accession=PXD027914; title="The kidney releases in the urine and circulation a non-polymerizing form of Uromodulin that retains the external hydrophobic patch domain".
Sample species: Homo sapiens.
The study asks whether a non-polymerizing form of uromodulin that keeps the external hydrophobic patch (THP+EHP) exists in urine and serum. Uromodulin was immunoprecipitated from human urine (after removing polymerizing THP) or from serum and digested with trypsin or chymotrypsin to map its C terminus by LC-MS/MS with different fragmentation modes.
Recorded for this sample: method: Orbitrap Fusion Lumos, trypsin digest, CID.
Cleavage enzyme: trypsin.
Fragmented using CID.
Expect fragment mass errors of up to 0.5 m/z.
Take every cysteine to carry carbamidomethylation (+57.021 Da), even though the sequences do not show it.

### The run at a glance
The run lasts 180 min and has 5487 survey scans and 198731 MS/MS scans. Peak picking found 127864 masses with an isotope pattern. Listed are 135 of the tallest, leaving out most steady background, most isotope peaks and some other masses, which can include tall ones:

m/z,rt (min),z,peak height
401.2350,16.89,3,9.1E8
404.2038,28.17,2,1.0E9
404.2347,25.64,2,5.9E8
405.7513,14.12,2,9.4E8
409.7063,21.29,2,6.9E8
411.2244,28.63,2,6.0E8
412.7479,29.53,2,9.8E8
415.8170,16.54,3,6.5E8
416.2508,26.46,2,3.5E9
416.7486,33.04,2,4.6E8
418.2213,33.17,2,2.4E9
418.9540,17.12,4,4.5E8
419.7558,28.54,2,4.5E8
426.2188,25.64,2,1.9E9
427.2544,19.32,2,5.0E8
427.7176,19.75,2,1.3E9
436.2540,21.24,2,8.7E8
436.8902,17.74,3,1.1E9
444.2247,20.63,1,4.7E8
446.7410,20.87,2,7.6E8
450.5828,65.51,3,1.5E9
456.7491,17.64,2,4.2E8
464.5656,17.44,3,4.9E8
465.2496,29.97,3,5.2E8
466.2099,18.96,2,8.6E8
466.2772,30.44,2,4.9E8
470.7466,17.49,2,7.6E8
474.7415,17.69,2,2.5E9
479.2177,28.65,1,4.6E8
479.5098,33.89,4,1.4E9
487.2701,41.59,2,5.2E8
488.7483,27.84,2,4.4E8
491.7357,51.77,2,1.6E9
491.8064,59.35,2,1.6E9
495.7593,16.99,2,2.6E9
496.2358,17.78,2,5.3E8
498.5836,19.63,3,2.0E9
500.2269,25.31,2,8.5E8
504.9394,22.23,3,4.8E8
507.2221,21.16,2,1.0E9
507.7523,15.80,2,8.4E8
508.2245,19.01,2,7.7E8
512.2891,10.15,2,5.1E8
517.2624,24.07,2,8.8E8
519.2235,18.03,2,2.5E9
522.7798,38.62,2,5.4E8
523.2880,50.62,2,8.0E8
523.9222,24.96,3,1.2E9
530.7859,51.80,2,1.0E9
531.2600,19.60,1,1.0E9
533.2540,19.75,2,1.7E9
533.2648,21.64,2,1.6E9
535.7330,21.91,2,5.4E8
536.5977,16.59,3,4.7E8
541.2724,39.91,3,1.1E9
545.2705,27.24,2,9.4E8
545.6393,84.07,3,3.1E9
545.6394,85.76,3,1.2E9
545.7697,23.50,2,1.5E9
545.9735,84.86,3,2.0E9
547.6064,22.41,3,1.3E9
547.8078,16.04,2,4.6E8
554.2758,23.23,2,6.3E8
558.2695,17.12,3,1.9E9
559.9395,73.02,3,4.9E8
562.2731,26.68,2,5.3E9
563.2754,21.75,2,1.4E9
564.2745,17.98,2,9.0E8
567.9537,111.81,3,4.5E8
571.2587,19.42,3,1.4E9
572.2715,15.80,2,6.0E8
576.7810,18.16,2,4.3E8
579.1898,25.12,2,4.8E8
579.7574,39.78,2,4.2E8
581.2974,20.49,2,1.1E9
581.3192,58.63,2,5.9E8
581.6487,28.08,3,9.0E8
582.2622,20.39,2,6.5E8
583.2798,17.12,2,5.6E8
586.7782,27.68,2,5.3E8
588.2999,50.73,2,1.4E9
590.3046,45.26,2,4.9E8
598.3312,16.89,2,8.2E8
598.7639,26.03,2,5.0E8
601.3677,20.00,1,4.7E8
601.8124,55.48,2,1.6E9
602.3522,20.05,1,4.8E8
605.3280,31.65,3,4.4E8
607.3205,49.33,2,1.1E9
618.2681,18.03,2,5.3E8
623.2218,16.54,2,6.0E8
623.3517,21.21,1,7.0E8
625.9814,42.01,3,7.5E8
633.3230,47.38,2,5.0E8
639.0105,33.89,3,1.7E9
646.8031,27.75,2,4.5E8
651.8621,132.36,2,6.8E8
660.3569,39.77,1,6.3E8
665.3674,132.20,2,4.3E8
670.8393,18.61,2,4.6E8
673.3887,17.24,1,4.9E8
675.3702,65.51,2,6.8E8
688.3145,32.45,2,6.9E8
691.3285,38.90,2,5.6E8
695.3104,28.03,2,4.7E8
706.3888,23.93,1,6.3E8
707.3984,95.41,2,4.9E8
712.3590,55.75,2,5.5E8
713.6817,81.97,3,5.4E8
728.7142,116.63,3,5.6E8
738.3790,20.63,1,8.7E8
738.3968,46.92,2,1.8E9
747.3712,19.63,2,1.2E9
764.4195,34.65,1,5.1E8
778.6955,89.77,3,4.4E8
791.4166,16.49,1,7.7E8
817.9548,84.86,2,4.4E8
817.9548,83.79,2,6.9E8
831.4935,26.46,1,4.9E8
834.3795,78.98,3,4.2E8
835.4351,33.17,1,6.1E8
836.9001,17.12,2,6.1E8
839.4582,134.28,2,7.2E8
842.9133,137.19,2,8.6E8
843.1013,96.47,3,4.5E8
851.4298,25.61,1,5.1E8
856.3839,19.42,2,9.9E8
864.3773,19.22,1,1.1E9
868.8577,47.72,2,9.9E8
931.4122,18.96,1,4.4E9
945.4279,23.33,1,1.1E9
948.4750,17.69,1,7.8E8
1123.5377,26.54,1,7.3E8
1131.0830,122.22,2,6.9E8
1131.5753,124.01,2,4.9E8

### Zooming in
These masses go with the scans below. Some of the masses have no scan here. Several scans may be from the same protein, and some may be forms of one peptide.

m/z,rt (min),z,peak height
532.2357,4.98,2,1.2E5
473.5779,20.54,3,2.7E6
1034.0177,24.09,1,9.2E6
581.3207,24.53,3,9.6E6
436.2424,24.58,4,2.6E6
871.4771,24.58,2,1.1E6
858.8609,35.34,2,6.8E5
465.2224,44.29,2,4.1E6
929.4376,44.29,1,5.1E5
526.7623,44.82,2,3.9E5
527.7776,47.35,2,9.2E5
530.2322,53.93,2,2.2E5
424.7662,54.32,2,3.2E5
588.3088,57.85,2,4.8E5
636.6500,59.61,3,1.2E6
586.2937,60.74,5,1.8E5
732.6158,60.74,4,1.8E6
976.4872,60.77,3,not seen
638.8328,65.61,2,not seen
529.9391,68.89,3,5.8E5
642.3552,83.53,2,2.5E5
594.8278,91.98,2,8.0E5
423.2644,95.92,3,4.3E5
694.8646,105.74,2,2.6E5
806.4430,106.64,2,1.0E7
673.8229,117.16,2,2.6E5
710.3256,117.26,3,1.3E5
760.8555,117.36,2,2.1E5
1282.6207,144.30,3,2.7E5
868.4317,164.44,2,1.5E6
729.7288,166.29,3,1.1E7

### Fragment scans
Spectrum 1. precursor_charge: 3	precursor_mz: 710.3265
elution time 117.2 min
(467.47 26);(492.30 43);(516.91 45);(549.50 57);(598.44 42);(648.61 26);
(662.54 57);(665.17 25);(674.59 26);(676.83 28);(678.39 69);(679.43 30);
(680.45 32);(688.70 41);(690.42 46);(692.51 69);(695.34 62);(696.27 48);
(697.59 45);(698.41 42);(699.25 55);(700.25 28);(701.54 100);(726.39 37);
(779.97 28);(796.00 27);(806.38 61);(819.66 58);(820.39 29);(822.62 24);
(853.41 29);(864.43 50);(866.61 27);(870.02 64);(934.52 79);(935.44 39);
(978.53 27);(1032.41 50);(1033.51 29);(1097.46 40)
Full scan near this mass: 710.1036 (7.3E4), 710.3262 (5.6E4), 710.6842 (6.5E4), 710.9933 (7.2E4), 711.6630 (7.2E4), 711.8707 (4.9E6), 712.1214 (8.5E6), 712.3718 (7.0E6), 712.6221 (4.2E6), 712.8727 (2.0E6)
Candidate peptides:
#1 MHCYLDLVYQQWTESR, 0.99
Ions assigned: 934.52 [y7 or b14^2+], 678.39 [y5], 870.02 [b13^2+], 806.38 [y6], 819.66 [b12^2+], 549.50 [y8^2+], 662.54 [b10^2+], 1032.41 [b8], 516.91 [b8^2+], 492.30 [y4], 598.44 [b9^2+], 1097.46 [y8], 726.39 [b11^2+], 679.43 [y5 isotope], 1033.51 [b8 isotope], 820.39 [b6], 467.47 [b7^2+]

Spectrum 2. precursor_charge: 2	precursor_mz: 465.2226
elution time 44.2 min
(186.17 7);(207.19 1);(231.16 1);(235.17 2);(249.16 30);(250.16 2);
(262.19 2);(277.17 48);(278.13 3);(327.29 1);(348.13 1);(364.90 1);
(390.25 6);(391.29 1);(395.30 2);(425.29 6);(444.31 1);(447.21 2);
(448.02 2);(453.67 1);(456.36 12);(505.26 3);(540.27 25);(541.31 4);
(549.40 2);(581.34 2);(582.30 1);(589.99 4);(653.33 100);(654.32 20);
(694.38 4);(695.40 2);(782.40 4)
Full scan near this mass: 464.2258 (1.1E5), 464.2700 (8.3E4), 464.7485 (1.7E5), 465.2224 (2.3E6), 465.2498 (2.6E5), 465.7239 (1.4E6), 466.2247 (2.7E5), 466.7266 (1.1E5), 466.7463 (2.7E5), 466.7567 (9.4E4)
Candidate peptides:
#1 FEIDYSR, 0.99
Ions assigned: 653.33 [y5], 277.17 [b2], 249.16 [a2], 540.27 [y4], 654.32 [y5 isotope], 456.36 [prec-18^2+], 425.29 [y3], 390.25 [b3], 541.31 [y4 isotope], 782.40 [y6], 505.26 [b4], 262.19 [y2], 391.29 [b3 isotope]

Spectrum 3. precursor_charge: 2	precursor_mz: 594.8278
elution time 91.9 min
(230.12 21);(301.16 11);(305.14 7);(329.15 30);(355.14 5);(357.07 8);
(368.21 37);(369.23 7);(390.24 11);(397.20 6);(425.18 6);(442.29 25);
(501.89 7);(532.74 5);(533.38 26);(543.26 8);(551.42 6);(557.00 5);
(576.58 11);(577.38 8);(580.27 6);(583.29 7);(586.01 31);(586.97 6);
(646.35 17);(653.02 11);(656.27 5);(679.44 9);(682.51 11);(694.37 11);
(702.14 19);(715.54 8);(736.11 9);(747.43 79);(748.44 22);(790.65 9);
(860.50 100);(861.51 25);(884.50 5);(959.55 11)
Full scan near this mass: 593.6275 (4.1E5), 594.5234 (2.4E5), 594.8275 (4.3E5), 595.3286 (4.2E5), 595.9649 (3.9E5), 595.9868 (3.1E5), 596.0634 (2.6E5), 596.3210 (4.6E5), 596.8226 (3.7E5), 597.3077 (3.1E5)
Candidate peptides:
#1 NN[+0.9840]VITLN[+0.9840]ITGK, 0.55
#2 N[+0.9840]NVITLN[+0.9840]ITGK, 0.45
Ions assigned, taking the likeliest candidate: 860.50 [y8], 747.43 [y7], 586.01 [prec-18^2+], 329.15 [b3], 533.38 [y5], 861.51 [y8 isotope], 442.29 [b4], 748.44 [y7 isotope], 230.12 [b2], 646.35 [y6], 959.55 [y9], 301.16 [a3], 543.26 [b5], 305.14 [y3], 425.18 [b4-17], 656.27 [b6], 884.50 [b8]

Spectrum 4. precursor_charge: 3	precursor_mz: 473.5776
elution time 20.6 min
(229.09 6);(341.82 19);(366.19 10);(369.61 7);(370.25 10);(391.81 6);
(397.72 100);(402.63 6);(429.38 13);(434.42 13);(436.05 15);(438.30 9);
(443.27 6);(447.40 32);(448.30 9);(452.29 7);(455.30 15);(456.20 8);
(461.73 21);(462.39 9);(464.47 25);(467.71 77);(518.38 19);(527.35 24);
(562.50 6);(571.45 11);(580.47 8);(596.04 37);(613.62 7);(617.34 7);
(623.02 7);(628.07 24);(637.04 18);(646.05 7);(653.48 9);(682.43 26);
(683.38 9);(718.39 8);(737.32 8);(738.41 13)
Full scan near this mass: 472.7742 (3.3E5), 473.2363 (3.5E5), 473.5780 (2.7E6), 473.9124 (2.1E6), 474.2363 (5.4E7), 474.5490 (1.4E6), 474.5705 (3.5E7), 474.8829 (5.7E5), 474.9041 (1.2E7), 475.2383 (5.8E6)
Candidate peptides:
#1 LDHWGQPHSTIK, 0.99
Ions assigned: 397.72 [y10^3+], 467.71 [prec-18^3+], 596.04 [y10^2+], 682.43 [y6], 628.07 [b11-18^2+], 527.35 [y9^2+], 341.82 [y6^2+], 637.04 [b11^2+], 436.05 [y11^3+], 434.42 [y8^2+], 571.45 [b10-18^2+], 366.19 [b3], 683.38 [y6 isotope], 653.48 [y11^2+], 580.47 [b10^2+], 737.32 [b6], 229.09 [b2]

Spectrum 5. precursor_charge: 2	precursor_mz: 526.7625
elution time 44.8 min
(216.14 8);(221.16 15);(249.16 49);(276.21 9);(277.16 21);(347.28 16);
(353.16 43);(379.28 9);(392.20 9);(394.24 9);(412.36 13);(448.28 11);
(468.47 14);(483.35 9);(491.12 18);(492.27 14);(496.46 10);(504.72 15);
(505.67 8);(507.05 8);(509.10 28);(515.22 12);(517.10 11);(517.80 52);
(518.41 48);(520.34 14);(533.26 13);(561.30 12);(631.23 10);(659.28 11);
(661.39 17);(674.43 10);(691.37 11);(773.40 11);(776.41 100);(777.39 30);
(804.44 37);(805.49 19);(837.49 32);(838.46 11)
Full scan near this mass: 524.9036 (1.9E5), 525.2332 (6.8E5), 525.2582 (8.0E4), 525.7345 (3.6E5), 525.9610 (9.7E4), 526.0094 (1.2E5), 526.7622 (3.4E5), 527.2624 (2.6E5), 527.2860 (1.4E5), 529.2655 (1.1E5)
Candidate peptides:
#1 YLDQWATR, 0.99
Ions assigned: 776.41 [y6], 517.80 [prec-18^2+], 249.16 [a2], 277.16 [b2], 661.39 [y5], 347.28 [y3], 520.34 [b4], 533.26 [y4], 276.21 [y2], 392.20 [b3]

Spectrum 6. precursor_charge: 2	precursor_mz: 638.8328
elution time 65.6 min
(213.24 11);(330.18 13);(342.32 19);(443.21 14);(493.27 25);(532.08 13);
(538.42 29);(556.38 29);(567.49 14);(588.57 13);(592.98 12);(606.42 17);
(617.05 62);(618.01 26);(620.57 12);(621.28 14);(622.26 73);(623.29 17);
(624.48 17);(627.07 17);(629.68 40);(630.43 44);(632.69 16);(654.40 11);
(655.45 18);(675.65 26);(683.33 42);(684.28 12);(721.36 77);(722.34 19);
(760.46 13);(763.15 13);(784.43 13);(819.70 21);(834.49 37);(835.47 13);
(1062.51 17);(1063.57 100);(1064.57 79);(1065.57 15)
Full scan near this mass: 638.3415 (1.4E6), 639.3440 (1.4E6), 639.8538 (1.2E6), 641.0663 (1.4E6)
Candidate peptides:
#1 TLDLLVENM[+15.9949]GR, 0.99
Ions assigned: 721.36 [y6], 622.26 [y5], 629.68 [prec-18^2+], 834.49 [y7], 538.42 [b5-18], 556.38 [b5], 493.27 [y4], 722.34 [y6 isotope], 655.45 [b6], 623.29 [y5 isotope], 1062.51 [y9], 443.21 [b4], 330.18 [b3], 588.57 [y10^2+], 835.47 [y7 isotope], 532.08 [y9^2+], 784.43 [b7]

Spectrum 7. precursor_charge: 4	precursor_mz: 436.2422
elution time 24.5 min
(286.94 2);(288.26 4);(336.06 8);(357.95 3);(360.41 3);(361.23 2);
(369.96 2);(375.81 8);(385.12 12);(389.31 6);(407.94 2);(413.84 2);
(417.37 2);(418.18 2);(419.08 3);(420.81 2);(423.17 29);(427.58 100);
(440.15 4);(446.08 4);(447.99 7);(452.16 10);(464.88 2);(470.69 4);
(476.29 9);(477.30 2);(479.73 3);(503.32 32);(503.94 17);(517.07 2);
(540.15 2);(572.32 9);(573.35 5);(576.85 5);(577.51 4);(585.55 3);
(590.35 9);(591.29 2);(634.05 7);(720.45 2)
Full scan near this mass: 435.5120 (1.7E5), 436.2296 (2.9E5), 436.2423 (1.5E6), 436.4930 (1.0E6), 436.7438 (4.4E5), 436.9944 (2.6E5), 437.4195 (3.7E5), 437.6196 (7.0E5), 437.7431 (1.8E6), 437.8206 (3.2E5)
Candidate peptides:
#1 RPPLREQQFNSTIR, 0.90
Ions assigned: 503.32 [b8^2+], 423.17 [b10^3+], 385.12 [b9^3+], 452.16 [b11^3+], 572.32 [y5-18], 476.29 [y4], 590.35 [y5], 634.05 [b10^2+], 389.31 [y3], 576.85 [b9^2+], 288.26 [y2], 591.29 [y5 isotope], 477.30 [y4 isotope]

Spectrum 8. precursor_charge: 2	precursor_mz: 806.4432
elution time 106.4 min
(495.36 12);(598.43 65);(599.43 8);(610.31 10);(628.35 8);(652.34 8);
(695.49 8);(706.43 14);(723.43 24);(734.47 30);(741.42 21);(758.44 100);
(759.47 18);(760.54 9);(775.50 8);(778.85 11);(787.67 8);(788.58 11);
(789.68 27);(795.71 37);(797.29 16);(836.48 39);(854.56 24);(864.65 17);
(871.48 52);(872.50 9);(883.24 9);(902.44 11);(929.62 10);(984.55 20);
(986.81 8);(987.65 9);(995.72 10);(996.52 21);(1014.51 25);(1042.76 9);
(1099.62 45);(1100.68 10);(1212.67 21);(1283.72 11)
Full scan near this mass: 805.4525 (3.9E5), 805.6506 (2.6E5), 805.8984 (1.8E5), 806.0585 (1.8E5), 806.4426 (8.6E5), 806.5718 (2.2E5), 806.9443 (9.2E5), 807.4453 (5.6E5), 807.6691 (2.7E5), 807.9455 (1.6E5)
Candidate peptides:
#1 TVGAALDILCPSGPIK, 0.99
Ions assigned: 758.44 [y7], 598.43 [y6], 871.48 [y8], 1099.62 [y10], 836.48 [b9-18], 1014.51 [b10], 854.56 [b9], 723.43 [b8-18], 741.42 [b8], 996.52 [b10-18], 1212.67 [y11], 984.55 [y9], 759.47 [y7 isotope], 797.29 [prec-18^2+], 706.43 [y14^2+], 495.36 [b6-18], 1283.72 [y12], 1100.68 [y10 isotope], 610.31 [b7-18], 872.50 [y8 isotope], 628.35 [b7], 599.43 [y6 isotope]

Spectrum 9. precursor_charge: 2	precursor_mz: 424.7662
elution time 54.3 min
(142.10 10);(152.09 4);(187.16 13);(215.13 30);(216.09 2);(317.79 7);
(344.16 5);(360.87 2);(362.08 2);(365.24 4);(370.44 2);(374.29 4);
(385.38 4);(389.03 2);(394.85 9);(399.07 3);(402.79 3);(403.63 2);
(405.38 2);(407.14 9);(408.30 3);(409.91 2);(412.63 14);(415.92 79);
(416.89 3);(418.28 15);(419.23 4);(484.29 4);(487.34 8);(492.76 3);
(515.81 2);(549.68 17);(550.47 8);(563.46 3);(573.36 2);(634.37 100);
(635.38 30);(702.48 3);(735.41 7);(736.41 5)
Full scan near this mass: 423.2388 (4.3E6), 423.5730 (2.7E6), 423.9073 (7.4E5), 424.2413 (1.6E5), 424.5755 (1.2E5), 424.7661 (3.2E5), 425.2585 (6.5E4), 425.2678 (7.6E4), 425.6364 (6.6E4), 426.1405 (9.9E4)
Candidate peptides:
#1 LTFIQVK, 0.99
Ions assigned: 634.37 [y5], 415.92 [prec-18^2+], 215.13 [b2], 635.38 [y5 isotope], 187.16 [a2], 487.34 [y4], 317.79 [y5^2+], 735.41 [y6], 344.16 [b3-18], 374.29 [y3], 702.48 [b6], 362.08 [b3]

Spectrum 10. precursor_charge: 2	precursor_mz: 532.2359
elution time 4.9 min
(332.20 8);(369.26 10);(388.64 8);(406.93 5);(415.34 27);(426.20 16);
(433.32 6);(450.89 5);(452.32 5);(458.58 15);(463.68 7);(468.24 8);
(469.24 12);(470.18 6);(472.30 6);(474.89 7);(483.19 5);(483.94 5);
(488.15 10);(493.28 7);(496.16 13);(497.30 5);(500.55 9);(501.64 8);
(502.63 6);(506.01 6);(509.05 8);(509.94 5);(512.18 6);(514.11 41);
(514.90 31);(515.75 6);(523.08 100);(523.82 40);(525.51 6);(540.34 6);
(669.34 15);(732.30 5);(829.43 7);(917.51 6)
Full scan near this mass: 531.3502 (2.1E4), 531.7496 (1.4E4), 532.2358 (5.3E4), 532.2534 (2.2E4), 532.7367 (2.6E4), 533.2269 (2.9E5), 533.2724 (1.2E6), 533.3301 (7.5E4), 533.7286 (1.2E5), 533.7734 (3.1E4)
Candidate peptides:
#1 FSCEAHNAK, 0.99
Ions assigned: 523.08 [prec-18^2+], 415.34 [y7^2+], 458.58 [y8^2+], 669.34 [y6], 496.16 [a4], 469.24 [y4], 332.20 [y3], 540.34 [y5], 917.51 [b8], 452.32 [y4-17], 732.30 [b6]

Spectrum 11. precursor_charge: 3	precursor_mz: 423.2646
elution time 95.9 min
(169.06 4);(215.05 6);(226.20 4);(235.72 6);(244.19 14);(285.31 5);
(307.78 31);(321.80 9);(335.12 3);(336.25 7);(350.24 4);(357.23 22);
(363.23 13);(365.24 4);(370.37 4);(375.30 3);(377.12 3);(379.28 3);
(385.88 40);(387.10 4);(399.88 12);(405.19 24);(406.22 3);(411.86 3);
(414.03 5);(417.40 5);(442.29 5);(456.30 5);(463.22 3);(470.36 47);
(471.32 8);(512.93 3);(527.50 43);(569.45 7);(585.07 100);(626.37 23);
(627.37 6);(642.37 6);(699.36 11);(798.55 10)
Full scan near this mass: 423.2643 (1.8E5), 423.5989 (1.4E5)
Candidate peptides:
#1 VDKWLGVLLPK, 0.99
Ions assigned: 585.07 [y10^2+], 470.36 [y4], 527.50 [y9^2+], 626.37 [y6], 357.23 [y3], 244.19 [y2], 399.88 [b7^2+], 699.36 [b6], 798.55 [b7], 321.80 [b5^2+], 471.32 [y4 isotope], 569.45 [y5], 642.37 [b5], 235.72 [y4^2+], 215.05 [b2], 627.37 [y6 isotope], 456.30 [b8^2+], 285.31 [y5^2+], 350.24 [b6^2+], 226.20 [y2-18], 370.37 [y7^2+], 463.22 [y8^2+], 512.93 [b9^2+]

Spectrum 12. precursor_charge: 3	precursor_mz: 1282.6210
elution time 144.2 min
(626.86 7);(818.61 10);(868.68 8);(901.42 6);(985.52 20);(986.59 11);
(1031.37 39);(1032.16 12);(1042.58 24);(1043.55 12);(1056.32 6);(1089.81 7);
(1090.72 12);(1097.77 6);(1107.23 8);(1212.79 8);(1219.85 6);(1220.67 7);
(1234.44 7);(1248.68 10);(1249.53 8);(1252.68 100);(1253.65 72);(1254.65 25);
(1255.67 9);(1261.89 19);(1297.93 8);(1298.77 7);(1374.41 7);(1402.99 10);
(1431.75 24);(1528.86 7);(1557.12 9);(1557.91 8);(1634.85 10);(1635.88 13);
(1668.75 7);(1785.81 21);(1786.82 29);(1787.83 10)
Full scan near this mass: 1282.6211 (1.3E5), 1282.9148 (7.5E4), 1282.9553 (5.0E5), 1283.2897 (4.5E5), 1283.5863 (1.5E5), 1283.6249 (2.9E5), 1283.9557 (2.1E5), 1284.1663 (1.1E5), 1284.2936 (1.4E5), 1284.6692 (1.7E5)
Candidate peptides:
#1 VACTSSQGPSSWTHWLPVETPEGVPLGPPEN[+0.9840]ISATR, 0.80
Ions assigned: 1252.68 [y12], 1253.65 [y12 isotope], 1031.37 [y20^2+], 1042.58 [y10], 1785.81 [b16], 985.52 [y9], 1043.55 [y10 isotope], 986.59 [y9 isotope], 1634.85 [y16], 1402.99 [b26^2+], 1557.12 [y29^2+], 1297.93 [b24^2+], 868.68 [y17^2+], 626.86 [y12^2+], 1097.77 [b20-18^2+], 1056.32 [b19^2+]

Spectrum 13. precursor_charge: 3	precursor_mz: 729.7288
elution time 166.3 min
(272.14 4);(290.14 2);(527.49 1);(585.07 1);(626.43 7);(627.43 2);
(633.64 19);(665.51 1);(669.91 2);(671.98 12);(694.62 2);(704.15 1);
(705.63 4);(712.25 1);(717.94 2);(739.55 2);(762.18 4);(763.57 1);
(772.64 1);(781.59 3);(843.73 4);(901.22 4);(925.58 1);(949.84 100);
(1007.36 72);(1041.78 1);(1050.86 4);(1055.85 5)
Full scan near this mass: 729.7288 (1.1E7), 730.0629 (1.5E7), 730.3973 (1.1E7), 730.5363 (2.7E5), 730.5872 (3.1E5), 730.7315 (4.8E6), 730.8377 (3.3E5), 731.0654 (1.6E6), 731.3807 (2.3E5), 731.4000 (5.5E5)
Candidate peptides:
#1 SSDPDYLAAVDKWLGVLLPK, 0.99
Ions assigned: 949.84 [y17^2+], 1007.36 [y18^2+], 633.64 [y17^3+], 671.98 [y18^3+], 626.43 [y6], 762.18 [y14^2+], 843.73 [y15^2+], 705.63 [y13^2+], 901.22 [y16^2+], 1050.86 [y19^2+], 272.14 [b3-18], 781.59 [b14^2+], 290.14 [b3], 739.55 [y7], 627.43 [y6 isotope], 925.58 [y8]

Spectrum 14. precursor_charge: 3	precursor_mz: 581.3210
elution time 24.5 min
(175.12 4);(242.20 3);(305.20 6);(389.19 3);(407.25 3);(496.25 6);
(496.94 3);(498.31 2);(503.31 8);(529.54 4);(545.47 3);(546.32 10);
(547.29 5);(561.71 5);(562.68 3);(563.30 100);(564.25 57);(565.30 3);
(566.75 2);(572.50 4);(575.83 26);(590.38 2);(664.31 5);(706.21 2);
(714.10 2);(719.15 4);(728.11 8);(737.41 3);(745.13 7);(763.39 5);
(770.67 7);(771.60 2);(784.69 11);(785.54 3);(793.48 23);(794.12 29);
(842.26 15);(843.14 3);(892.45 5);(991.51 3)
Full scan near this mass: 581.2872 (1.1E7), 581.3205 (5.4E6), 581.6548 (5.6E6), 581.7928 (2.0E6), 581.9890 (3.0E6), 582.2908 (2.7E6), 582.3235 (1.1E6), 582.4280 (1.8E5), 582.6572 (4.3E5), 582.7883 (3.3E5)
The same neutral mass as scan 7, at another charge and at about the same time. Shared peaks include that scan's b8^2+, y3 and y5.
Candidate peptides:
#1 RPPLREQQFNSTIR, 0.99
Ions assigned: 793.48 [y13^2+], 784.69 [b13^2+ or y13-18^2+], 503.31 [b8^2+], 728.11 [b12^2+], 745.13 [y12^2+], 561.71 [y9^2+], 175.12 [y1], 389.19 [y3], 737.41 [y6], 590.38 [y5]

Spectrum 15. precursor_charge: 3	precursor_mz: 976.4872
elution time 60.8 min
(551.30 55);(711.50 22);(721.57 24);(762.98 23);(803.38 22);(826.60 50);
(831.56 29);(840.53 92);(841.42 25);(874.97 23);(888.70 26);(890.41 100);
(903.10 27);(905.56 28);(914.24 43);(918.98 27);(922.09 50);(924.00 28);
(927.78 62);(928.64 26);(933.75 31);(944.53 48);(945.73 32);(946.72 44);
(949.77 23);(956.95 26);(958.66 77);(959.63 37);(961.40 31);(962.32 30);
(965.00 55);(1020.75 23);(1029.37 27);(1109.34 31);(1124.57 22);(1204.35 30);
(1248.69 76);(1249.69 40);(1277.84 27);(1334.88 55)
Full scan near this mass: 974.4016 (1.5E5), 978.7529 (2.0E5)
Candidate peptides:
#1 SRPVRDCDDVLQTHPSGTQSGIFNIK, 0.90
Ions assigned: 890.41 [b24^3+], 840.53 [b14^2+], 1248.69 [y12], 927.78 [b25^3+], 551.30 [b9^2+], 1334.88 [b24^2+], 914.24 [y17^2+], 1249.69 [y12 isotope], 1109.34 [y20^2+], 961.40 [b17^2+], 1204.35 [b22^2+], 831.56 [b14-18^2+], 1029.37 [y19^2+], 1277.84 [b23^2+], 721.57 [b12^2+], 762.98 [b13-18^2+], 711.50 [b6], 803.38 [b22^3+]

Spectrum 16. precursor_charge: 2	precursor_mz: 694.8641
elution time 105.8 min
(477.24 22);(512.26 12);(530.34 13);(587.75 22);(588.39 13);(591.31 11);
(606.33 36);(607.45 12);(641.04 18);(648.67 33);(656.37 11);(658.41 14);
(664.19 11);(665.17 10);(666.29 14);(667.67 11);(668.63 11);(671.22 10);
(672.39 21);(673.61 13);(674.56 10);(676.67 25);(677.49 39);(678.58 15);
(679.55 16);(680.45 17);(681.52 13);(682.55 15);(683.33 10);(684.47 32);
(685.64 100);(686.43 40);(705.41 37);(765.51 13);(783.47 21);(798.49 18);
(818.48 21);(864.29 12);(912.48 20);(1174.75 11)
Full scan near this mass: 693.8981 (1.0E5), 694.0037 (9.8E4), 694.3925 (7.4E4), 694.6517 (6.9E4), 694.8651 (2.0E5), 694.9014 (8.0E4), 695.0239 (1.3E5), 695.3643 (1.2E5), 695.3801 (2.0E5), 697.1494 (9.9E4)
Candidate peptides:
#1 GATLDLLVENMGR, 0.85
Ions assigned: 685.64 [prec-18^2+], 705.41 [y6], 606.33 [y5], 684.47 [b7], 477.24 [y4], 783.47 [b8], 818.48 [y7], 912.48 [b9], 765.51 [b8-18], 607.45 [y5 isotope]

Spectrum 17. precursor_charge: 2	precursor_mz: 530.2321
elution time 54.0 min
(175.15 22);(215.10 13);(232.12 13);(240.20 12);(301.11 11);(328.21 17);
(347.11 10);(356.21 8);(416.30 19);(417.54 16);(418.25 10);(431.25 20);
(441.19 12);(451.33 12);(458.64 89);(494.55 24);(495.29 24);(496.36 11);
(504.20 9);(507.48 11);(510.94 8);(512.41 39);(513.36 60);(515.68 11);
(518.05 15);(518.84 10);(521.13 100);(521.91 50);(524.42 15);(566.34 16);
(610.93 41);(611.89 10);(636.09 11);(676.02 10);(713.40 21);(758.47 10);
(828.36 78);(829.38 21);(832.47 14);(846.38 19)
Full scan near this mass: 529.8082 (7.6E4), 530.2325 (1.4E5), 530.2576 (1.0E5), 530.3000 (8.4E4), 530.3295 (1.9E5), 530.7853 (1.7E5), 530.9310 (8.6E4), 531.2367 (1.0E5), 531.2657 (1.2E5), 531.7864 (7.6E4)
Candidate peptides:
#1 ACDFDYLR, 0.99
Ions assigned: 521.13 [prec-18^2+], 828.36 [y6], 175.15 [y1], 713.40 [y5], 829.38 [y6 isotope], 566.34 [y4], 232.12 [b2], 451.33 [y3], 347.11 [b3]

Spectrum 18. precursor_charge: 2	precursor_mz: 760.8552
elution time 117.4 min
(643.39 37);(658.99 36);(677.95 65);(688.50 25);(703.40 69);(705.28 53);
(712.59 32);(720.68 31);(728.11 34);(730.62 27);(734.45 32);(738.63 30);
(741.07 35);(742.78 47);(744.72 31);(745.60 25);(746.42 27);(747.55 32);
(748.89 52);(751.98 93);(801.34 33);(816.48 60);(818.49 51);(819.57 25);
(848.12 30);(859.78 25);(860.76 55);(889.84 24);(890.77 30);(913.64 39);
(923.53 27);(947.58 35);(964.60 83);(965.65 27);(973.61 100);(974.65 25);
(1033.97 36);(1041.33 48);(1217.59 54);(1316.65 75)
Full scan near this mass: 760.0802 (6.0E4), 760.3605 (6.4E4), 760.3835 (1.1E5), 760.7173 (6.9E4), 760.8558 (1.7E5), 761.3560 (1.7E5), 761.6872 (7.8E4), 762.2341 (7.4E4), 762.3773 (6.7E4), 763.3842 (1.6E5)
Candidate peptides:
#1 NNSPYEIENGVVW, 0.90
Ions assigned: 751.98 [prec-18^2+], 1316.65 [b12], 703.40 [y6], 816.48 [y7], 1217.59 [b11], 705.28 [b6], 818.49 [b7], 947.58 [b8], 819.57 [b7 isotope]

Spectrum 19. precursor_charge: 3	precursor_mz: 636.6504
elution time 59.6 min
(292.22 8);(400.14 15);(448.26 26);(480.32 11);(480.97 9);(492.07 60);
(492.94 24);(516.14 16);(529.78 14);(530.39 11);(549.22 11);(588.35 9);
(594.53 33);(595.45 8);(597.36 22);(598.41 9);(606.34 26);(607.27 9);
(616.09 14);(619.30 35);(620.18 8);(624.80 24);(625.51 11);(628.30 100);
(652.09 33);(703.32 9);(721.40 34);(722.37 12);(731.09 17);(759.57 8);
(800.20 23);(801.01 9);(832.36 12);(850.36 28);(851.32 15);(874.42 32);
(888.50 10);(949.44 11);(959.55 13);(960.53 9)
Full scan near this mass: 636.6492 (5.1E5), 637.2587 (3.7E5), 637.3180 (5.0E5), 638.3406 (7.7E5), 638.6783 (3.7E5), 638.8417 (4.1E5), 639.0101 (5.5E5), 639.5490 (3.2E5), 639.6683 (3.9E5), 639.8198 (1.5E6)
Candidate peptides:
#1 YKPDTLAVAVEN[+0.9840]GTGTDR, 0.98
Ions assigned: 721.40 [y7], 652.09 [b12^2+], 594.53 [b11^2+], 850.36 [y8], 606.34 [y6], 448.26 [y4], 731.09 [b14^2+], 851.32 [y8 isotope], 529.78 [b10^2+], 959.55 [b9], 832.36 [y8-18], 722.37 [y7 isotope], 480.32 [b9^2+], 949.44 [y9], 549.22 [y5], 888.50 [b8], 607.27 [y6 isotope], 703.32 [y7-18 or y14^2+], 588.35 [b5-17 or y6-18], 960.53 [b9 isotope], 292.22 [b2], 759.57 [b15^2+]

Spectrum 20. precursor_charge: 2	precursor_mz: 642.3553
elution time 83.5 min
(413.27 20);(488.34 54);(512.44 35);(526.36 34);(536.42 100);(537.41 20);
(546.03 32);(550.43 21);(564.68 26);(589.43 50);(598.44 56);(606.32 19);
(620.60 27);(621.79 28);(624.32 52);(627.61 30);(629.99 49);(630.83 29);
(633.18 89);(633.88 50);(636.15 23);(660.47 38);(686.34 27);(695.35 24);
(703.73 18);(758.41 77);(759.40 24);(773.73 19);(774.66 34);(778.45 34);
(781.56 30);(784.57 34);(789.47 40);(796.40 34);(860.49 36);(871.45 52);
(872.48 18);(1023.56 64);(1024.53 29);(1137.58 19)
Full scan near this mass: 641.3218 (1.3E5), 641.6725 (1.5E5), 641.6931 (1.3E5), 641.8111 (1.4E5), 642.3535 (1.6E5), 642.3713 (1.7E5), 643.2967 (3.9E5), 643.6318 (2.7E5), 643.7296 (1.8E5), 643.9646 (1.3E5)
Against scan 8, this peptide measures about 328.18 Da lighter. The peaks in common include that scan's y6, y7 and y8. Shifted by that mass: that scan's b8 to 413.27 (b4 here), b9 to 526.36 (b5 here), b10 to 686.34 (b6 here).
Candidate peptides:
#1 ALDILCPSGPIK, 0.99
Ions assigned: 633.18 [prec-18^2+], 758.41 [y7], 598.44 [y6], 871.45 [y8], 526.36 [b5], 1024.53 [b10], 686.34 [b6], 759.40 [y7 isotope], 550.43 [y10^2+], 413.27 [b4], 1137.58 [b11], 872.48 [y8 isotope]

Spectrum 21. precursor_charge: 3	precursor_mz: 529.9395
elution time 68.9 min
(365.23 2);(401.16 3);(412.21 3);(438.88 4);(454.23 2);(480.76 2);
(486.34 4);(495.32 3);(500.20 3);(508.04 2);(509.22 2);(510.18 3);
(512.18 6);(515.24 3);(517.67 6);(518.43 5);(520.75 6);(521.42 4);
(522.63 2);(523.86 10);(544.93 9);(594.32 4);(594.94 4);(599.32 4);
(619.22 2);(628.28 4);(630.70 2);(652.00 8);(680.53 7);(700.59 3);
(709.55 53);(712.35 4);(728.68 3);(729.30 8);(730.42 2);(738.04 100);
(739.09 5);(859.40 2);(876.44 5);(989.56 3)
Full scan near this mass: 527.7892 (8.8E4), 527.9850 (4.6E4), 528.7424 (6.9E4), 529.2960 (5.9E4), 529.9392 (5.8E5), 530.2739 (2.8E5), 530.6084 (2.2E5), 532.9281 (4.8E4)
Candidate peptides:
#1 LGDDVVLFTTDGAHK, 0.99
Ions assigned: 738.04 [y14^2+], 709.55 [y13^2+], 523.86 [prec-18^3+], 544.93 [y10^2+], 652.00 [y12^2+], 729.30 [y7], 876.44 [y8], 438.88 [y8^2+], 594.32 [y11^2+], 599.32 [b6], 628.28 [y6], 510.18 [y5-17], 500.20 [b5], 495.32 [y9^2+], 412.21 [y4], 401.16 [b4], 989.56 [y9], 480.76 [b9^2+], 859.40 [b8], 730.42 [y7 isotope]

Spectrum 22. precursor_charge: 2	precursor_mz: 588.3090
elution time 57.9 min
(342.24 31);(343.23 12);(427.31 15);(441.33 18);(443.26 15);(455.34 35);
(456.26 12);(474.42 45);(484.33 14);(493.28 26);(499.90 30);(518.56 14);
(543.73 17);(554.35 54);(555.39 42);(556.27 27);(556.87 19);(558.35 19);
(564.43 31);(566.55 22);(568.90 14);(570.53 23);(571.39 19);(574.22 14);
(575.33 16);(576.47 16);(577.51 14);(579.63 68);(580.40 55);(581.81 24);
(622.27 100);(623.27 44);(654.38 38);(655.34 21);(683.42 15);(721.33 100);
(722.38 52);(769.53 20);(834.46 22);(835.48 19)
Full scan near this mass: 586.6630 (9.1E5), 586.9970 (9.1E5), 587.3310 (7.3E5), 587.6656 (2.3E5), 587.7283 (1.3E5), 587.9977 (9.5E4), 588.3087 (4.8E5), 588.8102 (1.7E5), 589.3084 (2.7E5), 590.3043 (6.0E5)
Relative to scan 6, the neutral mass is about 101.05 Da lighter. The peaks in common include that scan's y4, y5, y6 and y7. Moved by the same mass: scan 6's b4 to 342.24 (b3 here), b5 to 455.34 (b4 here), b6 to 554.35 (b5 here), b7 to 683.42 (b6 here).
Candidate peptides:
#1 LDLLVENM[+15.9949]GR, 0.90
#2 LDILVENM[+15.9949]GR, 0.05
Ions assigned, taking the likeliest candidate: 721.33 [y6], 622.27 [y5], 579.63 [prec-18^2+], 554.35 [b5], 722.38 [y6 isotope], 474.42 [y8^2+], 623.27 [y5 isotope], 455.34 [b4], 342.24 [b3], 493.28 [y4], 834.46 [y7], 769.53 [a7], 427.31 [a4], 683.42 [b6], 456.26 [b4 isotope]

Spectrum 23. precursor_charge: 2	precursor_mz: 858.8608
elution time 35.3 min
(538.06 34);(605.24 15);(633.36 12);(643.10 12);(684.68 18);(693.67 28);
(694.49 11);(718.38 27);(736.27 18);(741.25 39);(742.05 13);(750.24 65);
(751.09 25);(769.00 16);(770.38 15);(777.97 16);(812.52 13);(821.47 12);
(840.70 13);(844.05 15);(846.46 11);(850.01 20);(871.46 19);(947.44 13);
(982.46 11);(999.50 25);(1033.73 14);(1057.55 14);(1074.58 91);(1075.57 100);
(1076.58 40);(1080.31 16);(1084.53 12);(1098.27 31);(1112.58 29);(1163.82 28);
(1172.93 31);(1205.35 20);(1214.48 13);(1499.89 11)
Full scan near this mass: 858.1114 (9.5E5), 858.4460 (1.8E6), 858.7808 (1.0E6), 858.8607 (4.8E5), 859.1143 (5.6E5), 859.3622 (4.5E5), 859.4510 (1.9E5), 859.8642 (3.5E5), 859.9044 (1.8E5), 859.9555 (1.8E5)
Candidate peptides:
#1 DCDDVLQTHPSGTQSG, 0.90
Ions assigned: 1112.58 [y11], 718.38 [b6], 999.50 [y10], 850.01 [prec-18^2+], 871.46 [y9], 777.97 [b14^2+], 770.38 [y8], 605.24 [b5], 947.44 [b8], 633.36 [y7], 1084.53 [b9], 821.47 [b15^2+], 982.46 [y10-17], 846.46 [b7]

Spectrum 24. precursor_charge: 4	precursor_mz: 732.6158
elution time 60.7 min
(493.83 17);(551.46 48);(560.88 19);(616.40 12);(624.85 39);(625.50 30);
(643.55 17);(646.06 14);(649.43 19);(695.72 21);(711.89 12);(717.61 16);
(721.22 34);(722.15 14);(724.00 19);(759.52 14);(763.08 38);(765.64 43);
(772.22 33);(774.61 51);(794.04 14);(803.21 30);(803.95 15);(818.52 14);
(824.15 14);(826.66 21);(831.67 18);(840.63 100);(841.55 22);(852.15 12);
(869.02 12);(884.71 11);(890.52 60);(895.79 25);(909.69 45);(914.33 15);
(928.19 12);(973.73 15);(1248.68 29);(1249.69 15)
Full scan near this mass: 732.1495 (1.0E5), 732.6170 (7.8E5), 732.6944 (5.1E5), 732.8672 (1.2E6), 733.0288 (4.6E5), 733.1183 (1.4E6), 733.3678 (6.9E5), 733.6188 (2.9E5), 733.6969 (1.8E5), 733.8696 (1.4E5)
The same neutral mass as scan 15, at another charge and at about the same time. The peaks in common include that scan's b9^2+, b12^2+, b14^2+, b22^3+, b24^3+, y12 and y17^2+.
Candidate peptides:
#1 SRPVRDCDDVLQTHPSGTQSGIFNIK, 0.99
Ions assigned: 840.63 [b14^2+], 890.52 [b24^3+], 551.46 [b9^2+], 765.64 [b21^3+], 624.85 [y12^2+], 763.08 [b13-18^2+], 721.22 [b12^2+], 772.22 [b13^2+], 803.21 [b22^3+], 1248.68 [y12], 895.79 [y24^3+], 560.88 [b14^3+], 493.83 [b8^2+], 717.61 [b19^3+], 914.33 [y17^2+], 1249.69 [y12 isotope]

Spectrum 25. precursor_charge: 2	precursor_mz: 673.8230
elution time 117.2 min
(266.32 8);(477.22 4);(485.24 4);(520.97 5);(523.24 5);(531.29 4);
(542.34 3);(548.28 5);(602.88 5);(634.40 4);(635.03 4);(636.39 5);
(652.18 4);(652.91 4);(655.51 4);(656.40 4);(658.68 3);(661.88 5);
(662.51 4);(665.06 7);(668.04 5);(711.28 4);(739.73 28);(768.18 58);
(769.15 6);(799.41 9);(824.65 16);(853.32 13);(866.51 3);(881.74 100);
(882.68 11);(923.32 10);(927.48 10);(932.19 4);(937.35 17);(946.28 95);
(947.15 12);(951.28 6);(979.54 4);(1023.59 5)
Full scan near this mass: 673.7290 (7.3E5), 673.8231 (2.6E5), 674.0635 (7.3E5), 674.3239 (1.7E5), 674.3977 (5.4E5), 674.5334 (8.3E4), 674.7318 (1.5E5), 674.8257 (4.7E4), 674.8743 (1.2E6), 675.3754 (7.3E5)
Candidate peptides:
#1 [+43.0058]-VNYGAYINDFK, 0.40
Ions assigned: 927.48 [y8], 799.41 [y6], 602.88 [y10^2+], 523.24 [y4], 548.28 [b5], 636.39 [y5], 531.29 [b5-17], 477.22 [b4], 711.28 [b6]

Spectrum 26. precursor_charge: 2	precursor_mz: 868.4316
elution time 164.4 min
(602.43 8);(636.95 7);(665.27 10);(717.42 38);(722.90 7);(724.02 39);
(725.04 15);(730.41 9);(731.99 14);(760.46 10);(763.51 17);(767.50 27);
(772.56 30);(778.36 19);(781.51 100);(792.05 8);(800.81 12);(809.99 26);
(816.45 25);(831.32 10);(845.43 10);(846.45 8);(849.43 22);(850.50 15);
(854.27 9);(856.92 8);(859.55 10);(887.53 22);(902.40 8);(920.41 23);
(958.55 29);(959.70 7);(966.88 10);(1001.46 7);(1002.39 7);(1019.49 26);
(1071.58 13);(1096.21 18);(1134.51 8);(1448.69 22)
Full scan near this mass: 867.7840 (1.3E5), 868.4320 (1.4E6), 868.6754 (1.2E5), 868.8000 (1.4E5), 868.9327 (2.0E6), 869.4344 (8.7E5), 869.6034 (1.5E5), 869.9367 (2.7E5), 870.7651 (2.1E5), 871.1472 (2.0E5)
Candidate peptides:
#1 SSDPDYLAAVDKWLGV, 0.99
Ions assigned: 781.51 [y14^2+ or b14^2+], 724.02 [y13^2+], 717.42 [y6], 772.56 [y14-18^2+ or b14-18^2+], 958.55 [y9], 1019.49 [b10], 809.99 [b15^2+], 816.45 [y7], 920.41 [b9], 849.43 [b8], 887.53 [y8], 1448.69 [b13], 778.36 [b7], 850.50 [b8 isotope], 1071.58 [y10], 859.55 [prec-18^2+], 760.46 [b7-18], 665.27 [b6], 831.32 [b8-18], 902.40 [b9-18], 1134.51 [b11], 602.43 [y5], 1001.46 [b10-18], 959.70 [y9 isotope]

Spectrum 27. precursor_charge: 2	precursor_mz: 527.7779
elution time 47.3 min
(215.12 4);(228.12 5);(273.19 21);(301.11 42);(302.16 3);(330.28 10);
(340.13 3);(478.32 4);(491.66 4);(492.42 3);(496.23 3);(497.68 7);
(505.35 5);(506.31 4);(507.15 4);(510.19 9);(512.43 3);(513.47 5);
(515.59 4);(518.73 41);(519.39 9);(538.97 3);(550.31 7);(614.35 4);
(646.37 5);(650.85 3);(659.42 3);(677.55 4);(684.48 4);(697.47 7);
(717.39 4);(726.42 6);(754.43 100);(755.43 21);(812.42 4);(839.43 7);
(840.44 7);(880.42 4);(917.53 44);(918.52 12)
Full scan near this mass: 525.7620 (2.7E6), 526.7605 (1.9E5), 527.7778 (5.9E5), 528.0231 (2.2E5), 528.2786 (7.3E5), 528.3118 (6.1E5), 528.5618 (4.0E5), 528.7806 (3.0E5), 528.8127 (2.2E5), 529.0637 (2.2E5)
Candidate peptides:
#1 HYGFVLYR, 0.99
Ions assigned: 754.43 [y6], 917.53 [y7], 301.11 [b2], 518.73 [prec-18^2+], 755.43 [y6 isotope], 273.19 [a2], 918.52 [y7 isotope], 330.28 [a3], 697.47 [y5], 550.31 [y4], 505.35 [b4], 717.39 [b6], 880.42 [b7], 340.13 [b3-18]

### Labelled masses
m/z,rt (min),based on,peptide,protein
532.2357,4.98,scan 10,FSCEAHNAK,AXL
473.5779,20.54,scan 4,LDHWGQPHSTIK,GLB1
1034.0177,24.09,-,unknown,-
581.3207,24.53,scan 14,RPPLREQQFNSTIR,-
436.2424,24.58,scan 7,RPPLREQQFNSTIR,-
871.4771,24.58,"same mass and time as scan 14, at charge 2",RPPLREQQFNSTIR,-
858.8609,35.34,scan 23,DCDDVLQTHPSGTQSG,FGA
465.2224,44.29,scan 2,FEIDYSR,GLB1
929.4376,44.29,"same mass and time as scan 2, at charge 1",FEIDYSR,GLB1
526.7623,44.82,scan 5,YLDQWATR,PAPPA2
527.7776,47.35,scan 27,HYGFVLYR,GLB1
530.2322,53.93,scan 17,ACDFDYLR,GLB1
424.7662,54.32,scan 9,LTFIQVK,GLB1
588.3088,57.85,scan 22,LDLLVENM[+15.9949]GR,GLB1 (or a close relative)
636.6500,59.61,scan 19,YKPDTLAVAVEN[+0.9840]GTGTDR,FAM234A
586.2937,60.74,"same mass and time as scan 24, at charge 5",SRPVRDCDDVLQTHPSGTQSGIFNIK,FGA
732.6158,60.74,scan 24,SRPVRDCDDVLQTHPSGTQSGIFNIK,FGA
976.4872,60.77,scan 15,SRPVRDCDDVLQTHPSGTQSGIFNIK,FGA
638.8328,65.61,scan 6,TLDLLVENM[+15.9949]GR,GLB1
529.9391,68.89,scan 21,LGDDVVLFTTDGAHK,GLB1
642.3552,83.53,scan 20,ALDILCPSGPIK,GLB1
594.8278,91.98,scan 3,NN[+0.9840]VITLN[+0.9840]ITGK (site uncertain),GLB1
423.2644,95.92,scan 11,VDKWLGVLLPK,GLB1
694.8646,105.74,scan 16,GATLDLLVENMGR,GLB1
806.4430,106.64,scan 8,TVGAALDILCPSGPIK,GLB1
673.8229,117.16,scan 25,[+43.0058]-VNYGAYINDFK (only a guess),"GLB1, if the peptide is right"
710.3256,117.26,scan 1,MHCYLDLVYQQWTESR,PAPPA2
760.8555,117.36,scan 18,NNSPYEIENGVVW,FGA
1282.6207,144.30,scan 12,VACTSSQGPSSWTHWLPVETPEGVPLGPPEN[+0.9840]ISATR (uncertain),"AXL, if the peptide is right"
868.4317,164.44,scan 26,SSDPDYLAAVDKWLGV,GLB1
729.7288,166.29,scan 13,SSDPDYLAAVDKWLGVLLPK,GLB1

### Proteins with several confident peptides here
- Scans 1 and 5: 2 peptides of Pappalysin-2 (PAPPA2, Q9BXP8). These scans cover residues 826-841 and 1187-1194 of its 1791 residues.
- Scans 2, 3, 4, 6, 8, 9, 11, 13, 16, 17, 20, 21, 22, 26 and 27: 15 peptides of Beta-galactosidase (GLB1, P16278). These scans cover residues 32-38, 149-168, 194-201, 211-225, 274-285, 384-399, 404-410, 412-419, 458-468 and 470-482 of its 677 residues. 1 of the peptides could also come from a close relative. Scan 25 may belong here too.
- Scans 15, 18, 23 and 24: 3 peptides of Fibrinogen alpha chain (FGA, P02671). These scans cover residues 626-651 and 831-843 of its 866 residues.